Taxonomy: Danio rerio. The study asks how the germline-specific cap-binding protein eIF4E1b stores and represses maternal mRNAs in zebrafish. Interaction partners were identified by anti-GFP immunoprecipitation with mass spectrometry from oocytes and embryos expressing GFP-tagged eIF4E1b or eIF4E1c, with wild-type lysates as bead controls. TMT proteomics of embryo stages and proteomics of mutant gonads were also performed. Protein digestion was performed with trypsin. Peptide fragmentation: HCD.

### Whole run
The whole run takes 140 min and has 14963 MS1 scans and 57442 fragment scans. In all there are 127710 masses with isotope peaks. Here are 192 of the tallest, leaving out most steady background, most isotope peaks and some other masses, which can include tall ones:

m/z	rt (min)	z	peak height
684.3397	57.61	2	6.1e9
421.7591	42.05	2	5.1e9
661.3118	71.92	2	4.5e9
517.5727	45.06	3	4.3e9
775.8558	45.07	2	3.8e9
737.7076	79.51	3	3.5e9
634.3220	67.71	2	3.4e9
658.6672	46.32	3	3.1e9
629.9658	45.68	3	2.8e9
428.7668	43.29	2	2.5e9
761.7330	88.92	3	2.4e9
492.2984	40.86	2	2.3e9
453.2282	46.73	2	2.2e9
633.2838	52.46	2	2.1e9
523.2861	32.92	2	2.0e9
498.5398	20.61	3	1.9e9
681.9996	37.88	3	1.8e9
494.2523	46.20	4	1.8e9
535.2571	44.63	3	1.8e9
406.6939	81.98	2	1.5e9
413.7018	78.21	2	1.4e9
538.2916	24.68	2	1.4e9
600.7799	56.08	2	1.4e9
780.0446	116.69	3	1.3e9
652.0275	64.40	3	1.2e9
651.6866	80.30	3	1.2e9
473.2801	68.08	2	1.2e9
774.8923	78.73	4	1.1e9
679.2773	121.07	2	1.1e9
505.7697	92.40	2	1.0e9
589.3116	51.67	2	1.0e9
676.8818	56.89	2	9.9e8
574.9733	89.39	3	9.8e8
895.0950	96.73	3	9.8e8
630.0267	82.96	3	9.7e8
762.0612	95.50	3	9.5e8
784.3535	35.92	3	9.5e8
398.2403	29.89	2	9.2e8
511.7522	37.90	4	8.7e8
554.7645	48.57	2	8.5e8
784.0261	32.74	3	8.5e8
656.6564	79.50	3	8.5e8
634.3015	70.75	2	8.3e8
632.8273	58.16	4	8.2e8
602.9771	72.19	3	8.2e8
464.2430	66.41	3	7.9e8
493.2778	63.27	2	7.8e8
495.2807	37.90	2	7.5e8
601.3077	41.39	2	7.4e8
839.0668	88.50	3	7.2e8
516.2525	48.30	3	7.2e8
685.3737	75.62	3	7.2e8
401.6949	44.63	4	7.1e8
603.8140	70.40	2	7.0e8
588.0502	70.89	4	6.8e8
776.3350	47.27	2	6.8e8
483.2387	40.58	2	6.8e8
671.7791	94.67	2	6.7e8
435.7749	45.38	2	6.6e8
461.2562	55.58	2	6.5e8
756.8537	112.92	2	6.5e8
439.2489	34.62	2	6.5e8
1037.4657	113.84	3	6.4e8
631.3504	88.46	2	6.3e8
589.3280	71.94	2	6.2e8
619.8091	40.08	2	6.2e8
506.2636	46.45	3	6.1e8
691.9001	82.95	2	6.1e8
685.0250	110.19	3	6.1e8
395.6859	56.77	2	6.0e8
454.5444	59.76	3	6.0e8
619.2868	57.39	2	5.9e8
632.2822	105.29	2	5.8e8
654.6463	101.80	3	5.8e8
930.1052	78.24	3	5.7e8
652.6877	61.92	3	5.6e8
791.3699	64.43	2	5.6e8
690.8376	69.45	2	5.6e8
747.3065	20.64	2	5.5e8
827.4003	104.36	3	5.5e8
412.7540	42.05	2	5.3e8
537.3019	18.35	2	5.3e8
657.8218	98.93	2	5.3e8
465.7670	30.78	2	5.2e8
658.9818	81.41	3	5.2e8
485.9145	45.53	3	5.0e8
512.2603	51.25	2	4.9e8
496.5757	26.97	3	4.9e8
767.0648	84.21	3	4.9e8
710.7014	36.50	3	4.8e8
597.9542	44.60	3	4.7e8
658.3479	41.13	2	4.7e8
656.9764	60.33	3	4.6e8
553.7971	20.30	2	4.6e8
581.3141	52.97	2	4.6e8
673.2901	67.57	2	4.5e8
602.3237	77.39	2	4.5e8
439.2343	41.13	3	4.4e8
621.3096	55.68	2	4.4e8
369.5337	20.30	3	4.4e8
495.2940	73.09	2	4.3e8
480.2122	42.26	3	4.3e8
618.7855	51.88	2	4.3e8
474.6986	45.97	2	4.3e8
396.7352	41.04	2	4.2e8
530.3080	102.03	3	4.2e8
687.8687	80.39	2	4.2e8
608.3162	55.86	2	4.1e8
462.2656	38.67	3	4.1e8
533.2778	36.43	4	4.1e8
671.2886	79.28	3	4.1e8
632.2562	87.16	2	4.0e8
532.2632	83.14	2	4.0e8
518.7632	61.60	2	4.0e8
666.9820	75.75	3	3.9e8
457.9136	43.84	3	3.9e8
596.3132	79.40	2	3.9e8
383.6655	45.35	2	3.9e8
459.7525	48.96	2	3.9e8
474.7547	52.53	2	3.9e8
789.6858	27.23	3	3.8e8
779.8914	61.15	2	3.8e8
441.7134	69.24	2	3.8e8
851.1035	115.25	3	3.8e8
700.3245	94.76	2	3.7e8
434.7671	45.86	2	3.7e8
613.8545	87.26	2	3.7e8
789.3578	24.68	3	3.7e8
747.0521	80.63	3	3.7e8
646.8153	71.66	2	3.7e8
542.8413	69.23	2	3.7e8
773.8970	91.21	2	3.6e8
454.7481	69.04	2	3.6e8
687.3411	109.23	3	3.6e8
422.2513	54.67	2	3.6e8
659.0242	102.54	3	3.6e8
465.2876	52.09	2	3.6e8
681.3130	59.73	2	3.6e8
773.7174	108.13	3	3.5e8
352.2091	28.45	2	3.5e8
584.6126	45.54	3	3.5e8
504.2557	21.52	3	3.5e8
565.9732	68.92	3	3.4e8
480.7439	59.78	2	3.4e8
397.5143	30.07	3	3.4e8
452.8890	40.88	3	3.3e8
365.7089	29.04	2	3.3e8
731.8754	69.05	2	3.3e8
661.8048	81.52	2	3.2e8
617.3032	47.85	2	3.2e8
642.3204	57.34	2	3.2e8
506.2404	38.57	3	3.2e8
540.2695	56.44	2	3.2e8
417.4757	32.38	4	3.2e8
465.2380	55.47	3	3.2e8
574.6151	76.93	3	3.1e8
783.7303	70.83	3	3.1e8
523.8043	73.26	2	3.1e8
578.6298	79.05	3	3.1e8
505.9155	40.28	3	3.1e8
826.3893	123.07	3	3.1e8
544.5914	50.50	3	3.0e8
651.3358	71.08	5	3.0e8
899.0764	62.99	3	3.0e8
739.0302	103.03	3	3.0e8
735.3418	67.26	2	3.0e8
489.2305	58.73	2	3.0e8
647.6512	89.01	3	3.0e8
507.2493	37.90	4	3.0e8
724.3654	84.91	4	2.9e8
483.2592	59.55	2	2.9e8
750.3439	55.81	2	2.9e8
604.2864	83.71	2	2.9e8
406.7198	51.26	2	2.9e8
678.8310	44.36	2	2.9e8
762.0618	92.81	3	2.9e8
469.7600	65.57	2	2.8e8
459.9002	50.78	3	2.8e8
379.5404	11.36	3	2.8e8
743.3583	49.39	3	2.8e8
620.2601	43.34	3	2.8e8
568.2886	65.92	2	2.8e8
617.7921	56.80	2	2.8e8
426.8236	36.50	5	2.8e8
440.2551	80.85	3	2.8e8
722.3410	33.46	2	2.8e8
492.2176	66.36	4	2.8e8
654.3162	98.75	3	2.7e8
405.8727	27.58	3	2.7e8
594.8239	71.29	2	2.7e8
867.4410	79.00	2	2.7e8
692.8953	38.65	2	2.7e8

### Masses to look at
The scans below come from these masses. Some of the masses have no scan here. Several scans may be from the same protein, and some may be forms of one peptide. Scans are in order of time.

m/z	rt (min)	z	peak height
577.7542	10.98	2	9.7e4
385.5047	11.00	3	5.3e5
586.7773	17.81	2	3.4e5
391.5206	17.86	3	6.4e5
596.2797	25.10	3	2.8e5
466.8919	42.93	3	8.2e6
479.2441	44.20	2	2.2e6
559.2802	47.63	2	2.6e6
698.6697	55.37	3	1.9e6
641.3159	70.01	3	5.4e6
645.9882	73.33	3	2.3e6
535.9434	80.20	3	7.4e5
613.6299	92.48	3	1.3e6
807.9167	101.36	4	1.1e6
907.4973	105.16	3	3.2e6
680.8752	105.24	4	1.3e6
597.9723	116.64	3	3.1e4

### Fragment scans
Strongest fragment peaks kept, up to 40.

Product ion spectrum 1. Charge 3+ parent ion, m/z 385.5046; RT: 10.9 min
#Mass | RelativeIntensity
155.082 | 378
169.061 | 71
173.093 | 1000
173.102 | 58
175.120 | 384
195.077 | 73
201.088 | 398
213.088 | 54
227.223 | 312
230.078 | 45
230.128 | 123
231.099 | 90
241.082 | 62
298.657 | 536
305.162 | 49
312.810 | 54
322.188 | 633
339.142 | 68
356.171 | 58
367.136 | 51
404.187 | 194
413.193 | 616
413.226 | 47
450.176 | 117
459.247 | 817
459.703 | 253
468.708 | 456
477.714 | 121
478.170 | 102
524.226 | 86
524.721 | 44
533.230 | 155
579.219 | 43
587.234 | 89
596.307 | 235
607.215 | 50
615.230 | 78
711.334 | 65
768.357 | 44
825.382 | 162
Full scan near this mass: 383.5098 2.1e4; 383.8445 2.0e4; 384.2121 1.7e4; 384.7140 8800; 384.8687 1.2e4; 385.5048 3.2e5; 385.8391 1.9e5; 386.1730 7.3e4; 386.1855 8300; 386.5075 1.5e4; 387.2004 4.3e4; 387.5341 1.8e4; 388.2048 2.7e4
Call: AEEGGDHHFR, 99%
Protein: SERPINE1 mRNA-binding protein 1 isoform X1 (serbp1b, E7EYQ0)
Marked peaks: 173.093 [a2], 175.120 [y1], 201.088 [b2], 230.078 [internal-GGD], 230.128 [y3²⁺], 298.657 [y4²⁺], 305.162 [y2-NH3], 322.188 [y2], 356.171 [y5²⁺], 367.136 [internal-GGDH], 404.187 [y7-H2O²⁺], 413.193 [y7²⁺], 459.247 [y3], 468.708 [y8-H2O²⁺], 477.714 [y8²⁺], 533.230 [y9-H2O²⁺], 596.307 [y4], 711.334 [y5], 768.357 [y6], 825.382 [y7]

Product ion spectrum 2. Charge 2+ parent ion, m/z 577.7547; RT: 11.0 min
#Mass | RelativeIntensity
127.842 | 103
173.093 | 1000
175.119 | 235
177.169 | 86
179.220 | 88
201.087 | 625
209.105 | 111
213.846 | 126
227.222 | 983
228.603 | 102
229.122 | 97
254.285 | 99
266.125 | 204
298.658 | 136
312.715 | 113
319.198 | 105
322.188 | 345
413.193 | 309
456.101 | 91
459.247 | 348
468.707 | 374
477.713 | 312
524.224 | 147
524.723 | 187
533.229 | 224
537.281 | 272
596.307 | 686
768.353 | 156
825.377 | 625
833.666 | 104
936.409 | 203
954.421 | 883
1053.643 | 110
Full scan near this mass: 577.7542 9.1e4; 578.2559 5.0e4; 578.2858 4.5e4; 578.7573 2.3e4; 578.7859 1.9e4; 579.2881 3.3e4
The same neutral mass as scan 1, in a different charge state and at about the same time. Recurring here: that scan's y1, y2, y3, y4, y6, y7, y7²⁺ and y8²⁺.
Call: AEEGGDHHFR, 99%
Protein: SERPINE1 mRNA-binding protein 1 isoform X1 (serbp1b, E7EYQ0)
Marked peaks: 173.093 [a2], 175.119 [y1], 201.087 [b2], 322.188 [y2], 413.193 [y7²⁺], 459.247 [y3], 468.707 [y8-H2O²⁺], 477.713 [y8²⁺], 533.229 [y9-H2O²⁺], 596.307 [y4], 768.353 [y6], 825.377 [y7], 936.409 [y8-H2O], 954.421 [y8]

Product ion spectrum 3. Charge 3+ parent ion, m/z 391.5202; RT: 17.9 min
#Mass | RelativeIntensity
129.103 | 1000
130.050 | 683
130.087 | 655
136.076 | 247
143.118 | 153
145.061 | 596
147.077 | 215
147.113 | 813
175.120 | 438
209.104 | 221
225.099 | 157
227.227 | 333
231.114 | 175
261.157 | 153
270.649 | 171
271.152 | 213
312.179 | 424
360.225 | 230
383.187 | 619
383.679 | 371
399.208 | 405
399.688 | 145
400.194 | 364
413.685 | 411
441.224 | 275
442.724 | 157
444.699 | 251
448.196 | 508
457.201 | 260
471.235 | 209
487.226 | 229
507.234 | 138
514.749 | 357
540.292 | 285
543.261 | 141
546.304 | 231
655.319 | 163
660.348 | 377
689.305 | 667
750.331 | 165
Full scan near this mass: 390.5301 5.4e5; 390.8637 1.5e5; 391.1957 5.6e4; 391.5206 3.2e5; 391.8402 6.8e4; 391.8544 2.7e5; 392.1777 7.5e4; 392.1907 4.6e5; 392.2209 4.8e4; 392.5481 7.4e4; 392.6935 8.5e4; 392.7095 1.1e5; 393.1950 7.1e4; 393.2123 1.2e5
Call: SGSGSHNWGGVK, 99%
Protein: SERPINE1 mRNA-binding protein 1 isoform X1 (serbp1b, E7EYQ0)
Marked peaks: 129.103 [y1-H2O], 130.087 [y1-NH3], 145.061 [b2], 147.113 [y1], 360.225 [y4], 399.208 [y7²⁺], 442.724 [y8²⁺], 471.235 [y9²⁺], 514.749 [y10²⁺], 543.261 [y11²⁺], 546.304 [y5], 660.348 [y6]

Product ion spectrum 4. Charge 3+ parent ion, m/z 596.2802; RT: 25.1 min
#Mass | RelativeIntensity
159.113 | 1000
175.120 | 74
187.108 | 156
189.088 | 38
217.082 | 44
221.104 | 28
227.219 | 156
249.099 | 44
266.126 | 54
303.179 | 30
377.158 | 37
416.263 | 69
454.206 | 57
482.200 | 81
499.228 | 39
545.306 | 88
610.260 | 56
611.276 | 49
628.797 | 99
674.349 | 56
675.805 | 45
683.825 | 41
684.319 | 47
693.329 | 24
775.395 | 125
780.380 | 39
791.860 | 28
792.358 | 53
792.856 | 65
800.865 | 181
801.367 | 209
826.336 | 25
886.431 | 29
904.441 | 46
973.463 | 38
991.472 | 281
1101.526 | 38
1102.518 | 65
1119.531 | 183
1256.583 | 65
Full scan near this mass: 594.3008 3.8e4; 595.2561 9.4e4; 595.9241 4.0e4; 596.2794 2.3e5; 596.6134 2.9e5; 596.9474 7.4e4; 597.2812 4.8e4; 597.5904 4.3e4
Call: SVSEQHQSETEELQR, 99%
Protein: Coiled-coil domain-containing protein 69 (ccdc69, A7MC22)
Marked peaks: 159.113 [a2], 175.120 [y1], 187.108 [b2], 189.088 [internal-SE-CO], 217.082 [internal-SE], 266.126 [internal-QH], 303.179 [y2], 416.263 [y3], 482.200 [internal-SEQH], 545.306 [y4], 628.797 [y10²⁺], 674.349 [y5], 683.825 [y11-H2O²⁺], 684.319 [y11-NH3²⁺], 775.395 [y6], 791.860 [y13-H2O²⁺], 792.358 [y13-NH3²⁺], 792.856 [y13-NH3²⁺ iso1], 800.865 [y13²⁺], 801.367 [y13²⁺ iso1], 886.431 [y7-H2O], 904.441 [y7], 973.463 [y8-H2O], 991.472 [y8], 1101.526 [y9-H2O], 1119.531 [y9], 1256.583 [y10]

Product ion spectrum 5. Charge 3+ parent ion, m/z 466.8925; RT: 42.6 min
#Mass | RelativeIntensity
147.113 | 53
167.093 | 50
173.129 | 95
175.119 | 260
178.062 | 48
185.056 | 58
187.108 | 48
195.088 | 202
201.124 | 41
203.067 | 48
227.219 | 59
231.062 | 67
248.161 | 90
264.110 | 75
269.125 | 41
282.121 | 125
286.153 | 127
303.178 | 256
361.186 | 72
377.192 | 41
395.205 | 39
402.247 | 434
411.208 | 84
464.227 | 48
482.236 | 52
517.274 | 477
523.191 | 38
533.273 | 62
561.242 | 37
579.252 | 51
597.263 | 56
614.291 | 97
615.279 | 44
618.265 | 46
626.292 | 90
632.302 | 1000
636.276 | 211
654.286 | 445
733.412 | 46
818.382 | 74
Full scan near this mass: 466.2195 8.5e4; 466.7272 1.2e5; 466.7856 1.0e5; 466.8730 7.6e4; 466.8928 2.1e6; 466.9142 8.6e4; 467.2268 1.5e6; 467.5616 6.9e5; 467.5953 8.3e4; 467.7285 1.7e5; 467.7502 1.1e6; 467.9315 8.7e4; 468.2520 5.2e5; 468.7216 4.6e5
Call: GHSLSDGLDDVQR, 99%
Protein: Metaxin-2 (mtx2, Q6WFZ4)
Marked peaks: 167.093 [a2], 173.129 [internal-SL-CO], 175.119 [y1], 185.056 [internal-SD-H2O], 195.088 [b2], 201.124 [internal-SL], 203.067 [internal-SD], 231.062 [internal-DD], 264.110 [b3-H2O], 282.121 [b3], 286.153 [y2-NH3], 303.178 [y2], 377.192 [b4-H2O], 395.205 [b4], 402.247 [y3], 464.227 [b5-H2O], 482.236 [b5], 517.274 [y4], 579.252 [b6-H2O], 597.263 [b6], 614.291 [y5-H2O], 615.279 [y5-NH3], 626.292 [a7], 632.302 [y5], 636.276 [b7-H2O], 654.286 [b7]

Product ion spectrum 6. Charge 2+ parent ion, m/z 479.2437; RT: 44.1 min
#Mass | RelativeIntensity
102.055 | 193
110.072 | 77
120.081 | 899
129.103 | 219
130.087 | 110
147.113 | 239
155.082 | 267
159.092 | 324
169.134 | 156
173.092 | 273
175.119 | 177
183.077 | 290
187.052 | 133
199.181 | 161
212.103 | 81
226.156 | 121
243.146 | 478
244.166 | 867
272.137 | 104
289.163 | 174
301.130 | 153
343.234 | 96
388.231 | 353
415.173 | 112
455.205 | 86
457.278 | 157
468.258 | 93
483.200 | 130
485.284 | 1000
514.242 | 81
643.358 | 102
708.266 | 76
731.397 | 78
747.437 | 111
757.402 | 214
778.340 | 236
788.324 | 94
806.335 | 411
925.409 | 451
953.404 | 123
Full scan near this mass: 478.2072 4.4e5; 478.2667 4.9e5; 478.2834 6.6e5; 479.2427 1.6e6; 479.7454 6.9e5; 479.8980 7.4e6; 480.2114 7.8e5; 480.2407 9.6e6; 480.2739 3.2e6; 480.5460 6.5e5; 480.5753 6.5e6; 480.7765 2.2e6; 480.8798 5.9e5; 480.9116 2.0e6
Call: EAGGWNVPK, 99%
Protein: RNA helicase (ddx3xb, Q6PBB2)
Marked peaks: 102.055 [a1], 129.103 [y1-H2O], 130.087 [y1-NH3], 147.113 [y1], 159.092 [Imm-W], 173.092 [a2], 183.077 [b2-H2O], 226.156 [y2-H2O], 244.166 [y2], 301.130 [internal-GGW], 343.234 [y3], 415.173 [internal-GGWN], 457.278 [y4], 483.200 [b5-H2O], 643.358 [y5], 757.402 [y7]

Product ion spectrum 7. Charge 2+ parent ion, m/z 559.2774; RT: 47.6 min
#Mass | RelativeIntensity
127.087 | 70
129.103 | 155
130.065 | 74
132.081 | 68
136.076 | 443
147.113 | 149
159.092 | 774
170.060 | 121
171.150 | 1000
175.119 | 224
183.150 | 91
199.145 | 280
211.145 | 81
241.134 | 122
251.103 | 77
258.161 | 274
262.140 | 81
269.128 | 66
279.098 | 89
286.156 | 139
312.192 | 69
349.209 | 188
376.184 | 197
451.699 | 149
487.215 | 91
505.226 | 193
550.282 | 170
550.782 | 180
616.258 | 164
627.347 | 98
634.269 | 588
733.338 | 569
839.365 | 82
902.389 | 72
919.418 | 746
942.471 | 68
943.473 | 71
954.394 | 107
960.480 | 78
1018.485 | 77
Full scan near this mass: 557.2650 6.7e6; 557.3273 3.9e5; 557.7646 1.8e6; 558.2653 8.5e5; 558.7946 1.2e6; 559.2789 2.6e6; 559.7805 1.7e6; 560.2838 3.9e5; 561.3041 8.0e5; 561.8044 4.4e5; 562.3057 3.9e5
Call: VVWVEENDK, 90%
Protein: RNA helicase (ddx3xb, Q6PBB2)
Marked peaks: 129.103 [y1-H2O], 147.113 [y1], 159.092 [Imm-W], 171.150 [a2], 199.145 [b2], 258.161 [internal-VW-CO], 262.140 [y2], 286.156 [internal-VW], 376.184 [y3], 451.699 [y7-NH3²⁺], 487.215 [y4-H2O], 505.226 [y4], 616.258 [y5-H2O], 634.269 [y5], 733.338 [y6], 902.389 [y7-NH3], 919.418 [y7], 1018.485 [y8]

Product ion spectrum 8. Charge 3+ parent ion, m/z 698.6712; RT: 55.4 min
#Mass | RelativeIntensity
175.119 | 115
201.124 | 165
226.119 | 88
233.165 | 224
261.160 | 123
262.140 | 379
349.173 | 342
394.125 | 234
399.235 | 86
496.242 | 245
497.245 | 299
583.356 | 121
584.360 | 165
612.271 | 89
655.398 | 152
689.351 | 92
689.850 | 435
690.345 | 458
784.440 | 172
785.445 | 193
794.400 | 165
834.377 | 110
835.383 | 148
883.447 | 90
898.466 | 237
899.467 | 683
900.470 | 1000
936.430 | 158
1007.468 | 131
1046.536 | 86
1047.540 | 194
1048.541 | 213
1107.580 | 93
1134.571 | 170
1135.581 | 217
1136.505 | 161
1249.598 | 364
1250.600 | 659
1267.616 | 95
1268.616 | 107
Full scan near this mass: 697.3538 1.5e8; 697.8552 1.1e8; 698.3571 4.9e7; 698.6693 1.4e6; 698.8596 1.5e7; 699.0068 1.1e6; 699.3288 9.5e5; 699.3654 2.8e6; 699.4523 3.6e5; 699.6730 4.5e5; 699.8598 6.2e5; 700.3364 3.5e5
Call: YDDIPVEATGHNGPQPIDR, 60%
Protein: RNA helicase (ddx3xb, Q6PBB2), if the peptide is right
Marked peaks: 175.119 [y1], 394.125 [b3], 794.400 [y15²⁺]

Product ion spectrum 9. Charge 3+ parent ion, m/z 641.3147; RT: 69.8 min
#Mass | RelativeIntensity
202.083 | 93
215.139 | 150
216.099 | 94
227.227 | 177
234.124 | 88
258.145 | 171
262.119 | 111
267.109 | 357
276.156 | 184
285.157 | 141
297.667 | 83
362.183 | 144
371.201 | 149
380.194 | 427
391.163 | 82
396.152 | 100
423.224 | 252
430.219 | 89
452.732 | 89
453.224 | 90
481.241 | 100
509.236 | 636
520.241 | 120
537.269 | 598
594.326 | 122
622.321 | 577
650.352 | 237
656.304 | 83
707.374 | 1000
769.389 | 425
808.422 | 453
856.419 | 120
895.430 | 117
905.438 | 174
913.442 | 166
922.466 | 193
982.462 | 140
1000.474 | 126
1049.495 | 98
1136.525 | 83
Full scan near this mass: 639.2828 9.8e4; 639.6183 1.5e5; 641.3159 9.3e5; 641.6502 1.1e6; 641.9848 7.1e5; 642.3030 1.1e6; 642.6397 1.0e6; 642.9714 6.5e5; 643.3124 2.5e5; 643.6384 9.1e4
Call: LEHELFSGSNTGINFEK, 99%
Protein: RNA helicase (ddx3xb, Q6PBB2)
Marked peaks: 202.083 [internal-SN], 215.139 [a2], 216.099 [internal-NT], 234.124 [internal-NF-CO], 258.145 [y2-H2O], 262.119 [internal-NF], 267.109 [internal-EH], 276.156 [y2], 285.157 [internal-GIN], 362.183 [b3-H2O], 380.194 [b3], 391.163 [internal-NFE], 396.152 [internal-EHE], 423.224 [y3], 452.732 [y8-H2O²⁺], 453.224 [y8-NH3²⁺], 481.241 [a4], 509.236 [b4], 520.241 [y4-NH3], 537.269 [y4], 594.326 [a5], 622.321 [b5], 650.352 [y5], 707.374 [y6], 769.389 [b6], 808.422 [y7], 856.419 [b7], 895.430 [b8-H2O], 905.438 [y8-NH3], 913.442 [b8], 922.466 [y8], 982.462 [b9-H2O], 1000.474 [b9], 1049.495 [y10-NH3], 1136.525 [y11-NH3]

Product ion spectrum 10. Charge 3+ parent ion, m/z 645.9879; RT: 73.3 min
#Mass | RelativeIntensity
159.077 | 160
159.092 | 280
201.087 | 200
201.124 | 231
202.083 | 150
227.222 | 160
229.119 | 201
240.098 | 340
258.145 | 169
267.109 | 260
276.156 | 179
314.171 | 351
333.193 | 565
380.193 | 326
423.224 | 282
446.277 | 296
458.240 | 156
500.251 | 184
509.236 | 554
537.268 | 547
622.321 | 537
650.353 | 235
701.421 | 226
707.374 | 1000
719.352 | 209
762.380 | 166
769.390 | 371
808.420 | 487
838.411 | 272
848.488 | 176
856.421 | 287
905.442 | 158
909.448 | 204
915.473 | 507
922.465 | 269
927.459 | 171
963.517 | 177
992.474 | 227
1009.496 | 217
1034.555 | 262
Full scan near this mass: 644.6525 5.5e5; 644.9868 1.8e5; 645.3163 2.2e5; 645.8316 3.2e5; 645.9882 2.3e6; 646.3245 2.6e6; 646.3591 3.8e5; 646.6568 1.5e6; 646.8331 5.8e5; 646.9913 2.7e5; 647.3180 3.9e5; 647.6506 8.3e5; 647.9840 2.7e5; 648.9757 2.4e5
Call: LEHELFSASNTGINFEK, 99%
Protein: a variant or close relative of RNA helicase (ddx3xb, Q6PBB2)
Marked peaks: 159.077 [internal-SA], 202.083 [internal-SN], 258.145 [y2-H2O], 267.109 [internal-EH], 276.156 [y2], 380.193 [b3], 423.224 [y3], 509.236 [b4], 537.268 [y4], 622.321 [b5], 650.353 [y5], 707.374 [y6], 769.390 [b6], 808.420 [y7], 838.411 [b7-H2O], 856.421 [b7], 905.442 [y8-NH3], 909.448 [b8-H2O], 922.465 [y8], 927.459 [b8], 992.474 [y9-NH3], 1009.496 [y9]

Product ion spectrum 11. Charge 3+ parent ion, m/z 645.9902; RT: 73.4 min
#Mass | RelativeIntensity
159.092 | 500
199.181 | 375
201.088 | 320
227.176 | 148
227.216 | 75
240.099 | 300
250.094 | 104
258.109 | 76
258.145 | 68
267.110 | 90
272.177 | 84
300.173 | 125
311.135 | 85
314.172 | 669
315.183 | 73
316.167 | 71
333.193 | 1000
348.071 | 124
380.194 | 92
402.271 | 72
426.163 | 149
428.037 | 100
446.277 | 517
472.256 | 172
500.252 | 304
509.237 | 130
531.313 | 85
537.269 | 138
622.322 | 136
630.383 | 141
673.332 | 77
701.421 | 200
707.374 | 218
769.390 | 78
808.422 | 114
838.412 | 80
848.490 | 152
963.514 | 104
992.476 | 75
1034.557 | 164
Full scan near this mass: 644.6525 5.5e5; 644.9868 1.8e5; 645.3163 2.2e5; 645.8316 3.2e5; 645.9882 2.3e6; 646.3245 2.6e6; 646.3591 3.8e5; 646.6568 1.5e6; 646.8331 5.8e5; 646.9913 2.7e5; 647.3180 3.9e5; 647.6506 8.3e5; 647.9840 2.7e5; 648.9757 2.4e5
Same precursor as scan 10 and at about the same time. Recurring here: that scan's b3, b4, b5, b6, y4, y6 and y7.
Call: LEHELFSASNTGINFEK, 90%
Protein: a variant or close relative of RNA helicase (ddx3xb, Q6PBB2)
Marked peaks: 258.145 [y2-H2O], 380.194 [b3], 509.237 [b4], 537.269 [y4], 622.322 [b5], 707.374 [y6], 769.390 [b6], 808.422 [y7], 838.412 [b7-H2O], 992.476 [y9-NH3]

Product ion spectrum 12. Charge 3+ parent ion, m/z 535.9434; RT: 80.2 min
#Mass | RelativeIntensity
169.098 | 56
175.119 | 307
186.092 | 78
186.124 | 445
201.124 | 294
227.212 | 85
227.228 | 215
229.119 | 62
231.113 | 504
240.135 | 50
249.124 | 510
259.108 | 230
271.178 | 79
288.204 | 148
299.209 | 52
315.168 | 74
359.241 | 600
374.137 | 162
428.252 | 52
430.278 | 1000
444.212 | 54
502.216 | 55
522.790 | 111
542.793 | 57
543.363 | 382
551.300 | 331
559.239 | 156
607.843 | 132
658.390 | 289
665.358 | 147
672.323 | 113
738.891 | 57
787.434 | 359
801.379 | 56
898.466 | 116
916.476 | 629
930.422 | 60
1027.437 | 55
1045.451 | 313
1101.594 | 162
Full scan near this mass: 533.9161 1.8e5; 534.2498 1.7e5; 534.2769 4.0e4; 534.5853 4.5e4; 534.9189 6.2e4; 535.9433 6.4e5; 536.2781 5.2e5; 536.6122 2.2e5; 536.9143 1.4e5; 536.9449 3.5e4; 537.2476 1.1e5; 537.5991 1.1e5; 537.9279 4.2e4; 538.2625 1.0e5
Call: EFDLGKEEDLAALR, 99%
Protein: Dynamin-like GTPase OPA1, mitochondrial (opa1, Q5U3A7)
Marked peaks: 175.119 [y1], 186.124 [internal-GK], 201.124 [internal-DL-CO], 229.119 [internal-DL], 249.124 [a2], 259.108 [b2-H2O], 271.178 [y2-NH3], 288.204 [y2], 299.209 [internal-LGK], 315.168 [internal-GKE], 359.241 [y3], 374.137 [b3-H2O], 428.252 [internal-LGKE], 430.278 [y4], 444.212 [internal-GKEE], 502.216 [internal-KEED], 522.790 [y9²⁺], 543.363 [y5], 551.300 [y10²⁺], 607.843 [y11²⁺], 658.390 [y6], 665.358 [y12²⁺], 738.891 [y13²⁺], 787.434 [y7], 801.379 [b7-H2O], 898.466 [y8-H2O], 916.476 [y8], 930.422 [b8-H2O], 1045.451 [b9-H2O], 1101.594 [y10]

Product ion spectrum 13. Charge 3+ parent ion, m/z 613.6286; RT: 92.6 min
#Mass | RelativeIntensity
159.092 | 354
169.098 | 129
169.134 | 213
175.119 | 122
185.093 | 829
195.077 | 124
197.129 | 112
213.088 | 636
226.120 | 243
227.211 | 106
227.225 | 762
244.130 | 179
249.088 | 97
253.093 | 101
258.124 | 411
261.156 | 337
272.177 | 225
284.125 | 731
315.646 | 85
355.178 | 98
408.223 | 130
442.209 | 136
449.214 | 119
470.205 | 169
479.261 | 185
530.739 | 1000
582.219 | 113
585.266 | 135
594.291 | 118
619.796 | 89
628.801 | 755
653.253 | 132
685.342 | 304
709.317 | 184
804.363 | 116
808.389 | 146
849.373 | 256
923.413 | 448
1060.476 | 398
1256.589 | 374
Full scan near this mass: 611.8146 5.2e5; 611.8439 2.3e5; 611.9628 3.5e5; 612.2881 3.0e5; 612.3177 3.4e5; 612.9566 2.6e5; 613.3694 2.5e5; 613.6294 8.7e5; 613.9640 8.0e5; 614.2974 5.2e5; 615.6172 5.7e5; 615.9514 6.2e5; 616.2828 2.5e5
Call: DPAWLPVHDVDDAFNK, 99%
Protein: Superkiller complex protein 2 isoform X1 (skic2, A0AC58HYF7)
Marked peaks: 159.092 [Imm-W], 169.098 [internal-PA], 169.134 [internal-PV-CO], 185.093 [a2], 195.077 [b2-H2O], 197.129 [internal-PV], 213.088 [b2], 244.130 [y2-NH3], 253.093 [internal-HD], 258.124 [internal-AW], 261.156 [y2], 284.125 [b3], 355.178 [internal-PAW], 408.223 [y3], 442.209 [a4], 449.214 [internal-PVHD], 470.205 [b4], 479.261 [y4], 530.739 [y9²⁺], 594.291 [y5], 619.796 [y11-H2O²⁺], 628.801 [y11²⁺], 685.342 [y12²⁺], 709.317 [y6], 808.389 [y7], 923.413 [y8], 1060.476 [y9], 1256.589 [y11]

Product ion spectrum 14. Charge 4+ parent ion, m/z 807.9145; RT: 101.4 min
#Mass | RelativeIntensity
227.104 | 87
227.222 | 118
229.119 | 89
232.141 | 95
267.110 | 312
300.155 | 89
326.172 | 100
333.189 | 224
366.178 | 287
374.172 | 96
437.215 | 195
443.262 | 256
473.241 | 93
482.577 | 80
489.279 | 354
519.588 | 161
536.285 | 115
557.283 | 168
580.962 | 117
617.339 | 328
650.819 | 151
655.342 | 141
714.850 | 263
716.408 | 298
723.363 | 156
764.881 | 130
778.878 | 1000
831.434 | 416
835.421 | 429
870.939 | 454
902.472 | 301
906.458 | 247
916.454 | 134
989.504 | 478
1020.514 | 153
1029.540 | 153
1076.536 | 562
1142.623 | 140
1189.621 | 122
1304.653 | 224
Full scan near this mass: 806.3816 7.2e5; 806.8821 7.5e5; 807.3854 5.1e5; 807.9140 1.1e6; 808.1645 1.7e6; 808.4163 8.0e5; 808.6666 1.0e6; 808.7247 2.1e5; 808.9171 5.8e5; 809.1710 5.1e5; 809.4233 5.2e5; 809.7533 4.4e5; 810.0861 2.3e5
Call: (ac)-SHVAVENVHGLDQQLAALDLSSADVQGVTGR, 99%
Protein: RNA helicase (ddx3xb, Q6PBB2)
Marked peaks: 229.119 [internal-VE], 232.141 [y2], 267.110 [b2], 300.155 [internal-AVE], 333.189 [y3], 366.178 [b3], 437.215 [b4], 489.279 [y5], 519.588 [b14³⁺], 536.285 [b5], 557.283 [b15³⁺], 580.962 [b16³⁺], 617.339 [y6], 650.819 [b12²⁺], 714.850 [b13²⁺], 716.408 [y7], 778.878 [b14²⁺], 831.434 [y8], 835.421 [b15²⁺], 870.939 [b16²⁺], 902.472 [y9], 906.458 [b17²⁺], 989.504 [y10], 1020.514 [b19²⁺], 1076.536 [y11], 1189.621 [y12], 1304.653 [y13]

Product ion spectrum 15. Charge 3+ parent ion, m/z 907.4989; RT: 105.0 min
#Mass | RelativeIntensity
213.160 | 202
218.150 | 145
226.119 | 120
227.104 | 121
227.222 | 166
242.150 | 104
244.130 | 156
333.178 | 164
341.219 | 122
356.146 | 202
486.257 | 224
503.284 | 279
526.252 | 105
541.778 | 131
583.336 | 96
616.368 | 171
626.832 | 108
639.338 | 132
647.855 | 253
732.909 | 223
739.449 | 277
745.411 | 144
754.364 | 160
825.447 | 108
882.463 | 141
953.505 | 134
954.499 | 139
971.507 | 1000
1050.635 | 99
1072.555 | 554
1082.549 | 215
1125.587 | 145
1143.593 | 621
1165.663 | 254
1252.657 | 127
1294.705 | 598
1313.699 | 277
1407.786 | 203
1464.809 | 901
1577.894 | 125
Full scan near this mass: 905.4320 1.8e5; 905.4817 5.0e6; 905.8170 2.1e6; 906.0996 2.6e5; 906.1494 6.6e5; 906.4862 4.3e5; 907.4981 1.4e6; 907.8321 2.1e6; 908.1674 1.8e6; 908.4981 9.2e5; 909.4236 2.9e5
Call: VIQELRPTLDELGIATPEELGIDKA, 99%
Protein: Cytochrome c oxidase subunit 5A, mitochondrial (cox5aa, Q4VBU7)
Marked peaks: 213.160 [b2], 218.150 [y2], 227.104 [internal-PE], 242.150 [internal-IQ], 244.130 [internal-DK], 333.178 [y3], 341.219 [b3], 356.146 [internal-PEE], 486.257 [y9²⁺], 503.284 [y5], 526.252 [internal-PEELG], 616.368 [y6], 639.338 [b11-NH3²⁺], 647.855 [b11²⁺], 732.909 [b13²⁺], 739.449 [b6], 745.411 [y7], 953.505 [y9-H2O], 971.507 [y9], 1050.635 [b9], 1072.555 [y10], 1125.587 [y11-H2O], 1143.593 [y11], 1165.663 [b10], 1294.705 [b11], 1313.699 [y13], 1407.786 [b12], 1464.809 [b13], 1577.894 [b14]

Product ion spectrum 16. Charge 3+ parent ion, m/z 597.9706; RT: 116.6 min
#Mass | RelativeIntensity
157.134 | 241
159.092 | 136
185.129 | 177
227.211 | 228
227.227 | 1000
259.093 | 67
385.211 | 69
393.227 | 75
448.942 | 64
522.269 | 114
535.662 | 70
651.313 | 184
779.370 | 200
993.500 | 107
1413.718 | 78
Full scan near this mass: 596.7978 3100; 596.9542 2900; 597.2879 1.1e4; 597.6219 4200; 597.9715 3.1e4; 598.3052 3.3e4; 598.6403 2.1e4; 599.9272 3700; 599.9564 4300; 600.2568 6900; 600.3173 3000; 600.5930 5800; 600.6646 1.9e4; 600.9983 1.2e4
Call: ALEVAWETLQEEFAR, 90%
Protein: Dynamin-like GTPase OPA1, mitochondrial (opa1, Q5U3A7)
Marked peaks: 157.134 [a2], 159.092 [Imm-W], 185.129 [b2], 259.093 [internal-EE], 393.227 [y3], 522.269 [y4], 651.313 [y5], 779.370 [y6], 993.500 [y8]

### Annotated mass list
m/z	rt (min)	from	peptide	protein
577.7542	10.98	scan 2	AEEGGDHHFR	serbp1b
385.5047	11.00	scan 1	AEEGGDHHFR	serbp1b
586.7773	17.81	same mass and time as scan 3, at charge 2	SGSGSHNWGGVK	serbp1b
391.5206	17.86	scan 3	SGSGSHNWGGVK	serbp1b
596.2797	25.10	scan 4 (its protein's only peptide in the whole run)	SVSEQHQSETEELQR	ccdc69 (rests on one peptide)
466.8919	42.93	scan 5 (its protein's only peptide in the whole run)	GHSLSDGLDDVQR	mtx2 (rests on one peptide)
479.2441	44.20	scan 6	EAGGWNVPK	ddx3xb
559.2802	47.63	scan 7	VVWVEENDK	ddx3xb
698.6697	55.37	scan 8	YDDIPVEATGHNGPQPIDR (uncertain)	ddx3xb, if the peptide is right
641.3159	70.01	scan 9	LEHELFSGSNTGINFEK	ddx3xb
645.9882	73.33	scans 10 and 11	LEHELFSASNTGINFEK	a variant or close relative of ddx3xb
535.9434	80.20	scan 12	EFDLGKEEDLAALR	opa1
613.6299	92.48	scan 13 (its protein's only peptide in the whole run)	DPAWLPVHDVDDAFNK	skic2 (rests on one peptide)
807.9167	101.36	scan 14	(ac)-SHVAVENVHGLDQQLAALDLSSADVQGVTGR	ddx3xb
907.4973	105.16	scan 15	VIQELRPTLDELGIATPEELGIDKA	cox5aa
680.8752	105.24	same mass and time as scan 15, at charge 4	VIQELRPTLDELGIATPEELGIDKA	cox5aa
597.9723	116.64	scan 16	ALEVAWETLQEEFAR	opa1

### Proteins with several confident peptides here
- Scans 1, 2 and 3: 2 peptides of SERPINE1 mRNA-binding protein 1 isoform X1 (serbp1b, E7EYQ0). These scans cover residues 203-214 and 328-337 of its 410 residues.
- Scans 6, 7, 9, 10, 11 and 14: 5 peptides of RNA helicase (ddx3xb, Q6PBB2) or of its close relatives. Scan 8 may belong here too.
- Scans 12 and 16: 2 peptides of Dynamin-like GTPase OPA1, mitochondrial (opa1, Q5U3A7). These scans cover residues 353-366 and 675-689 of its 966 residues.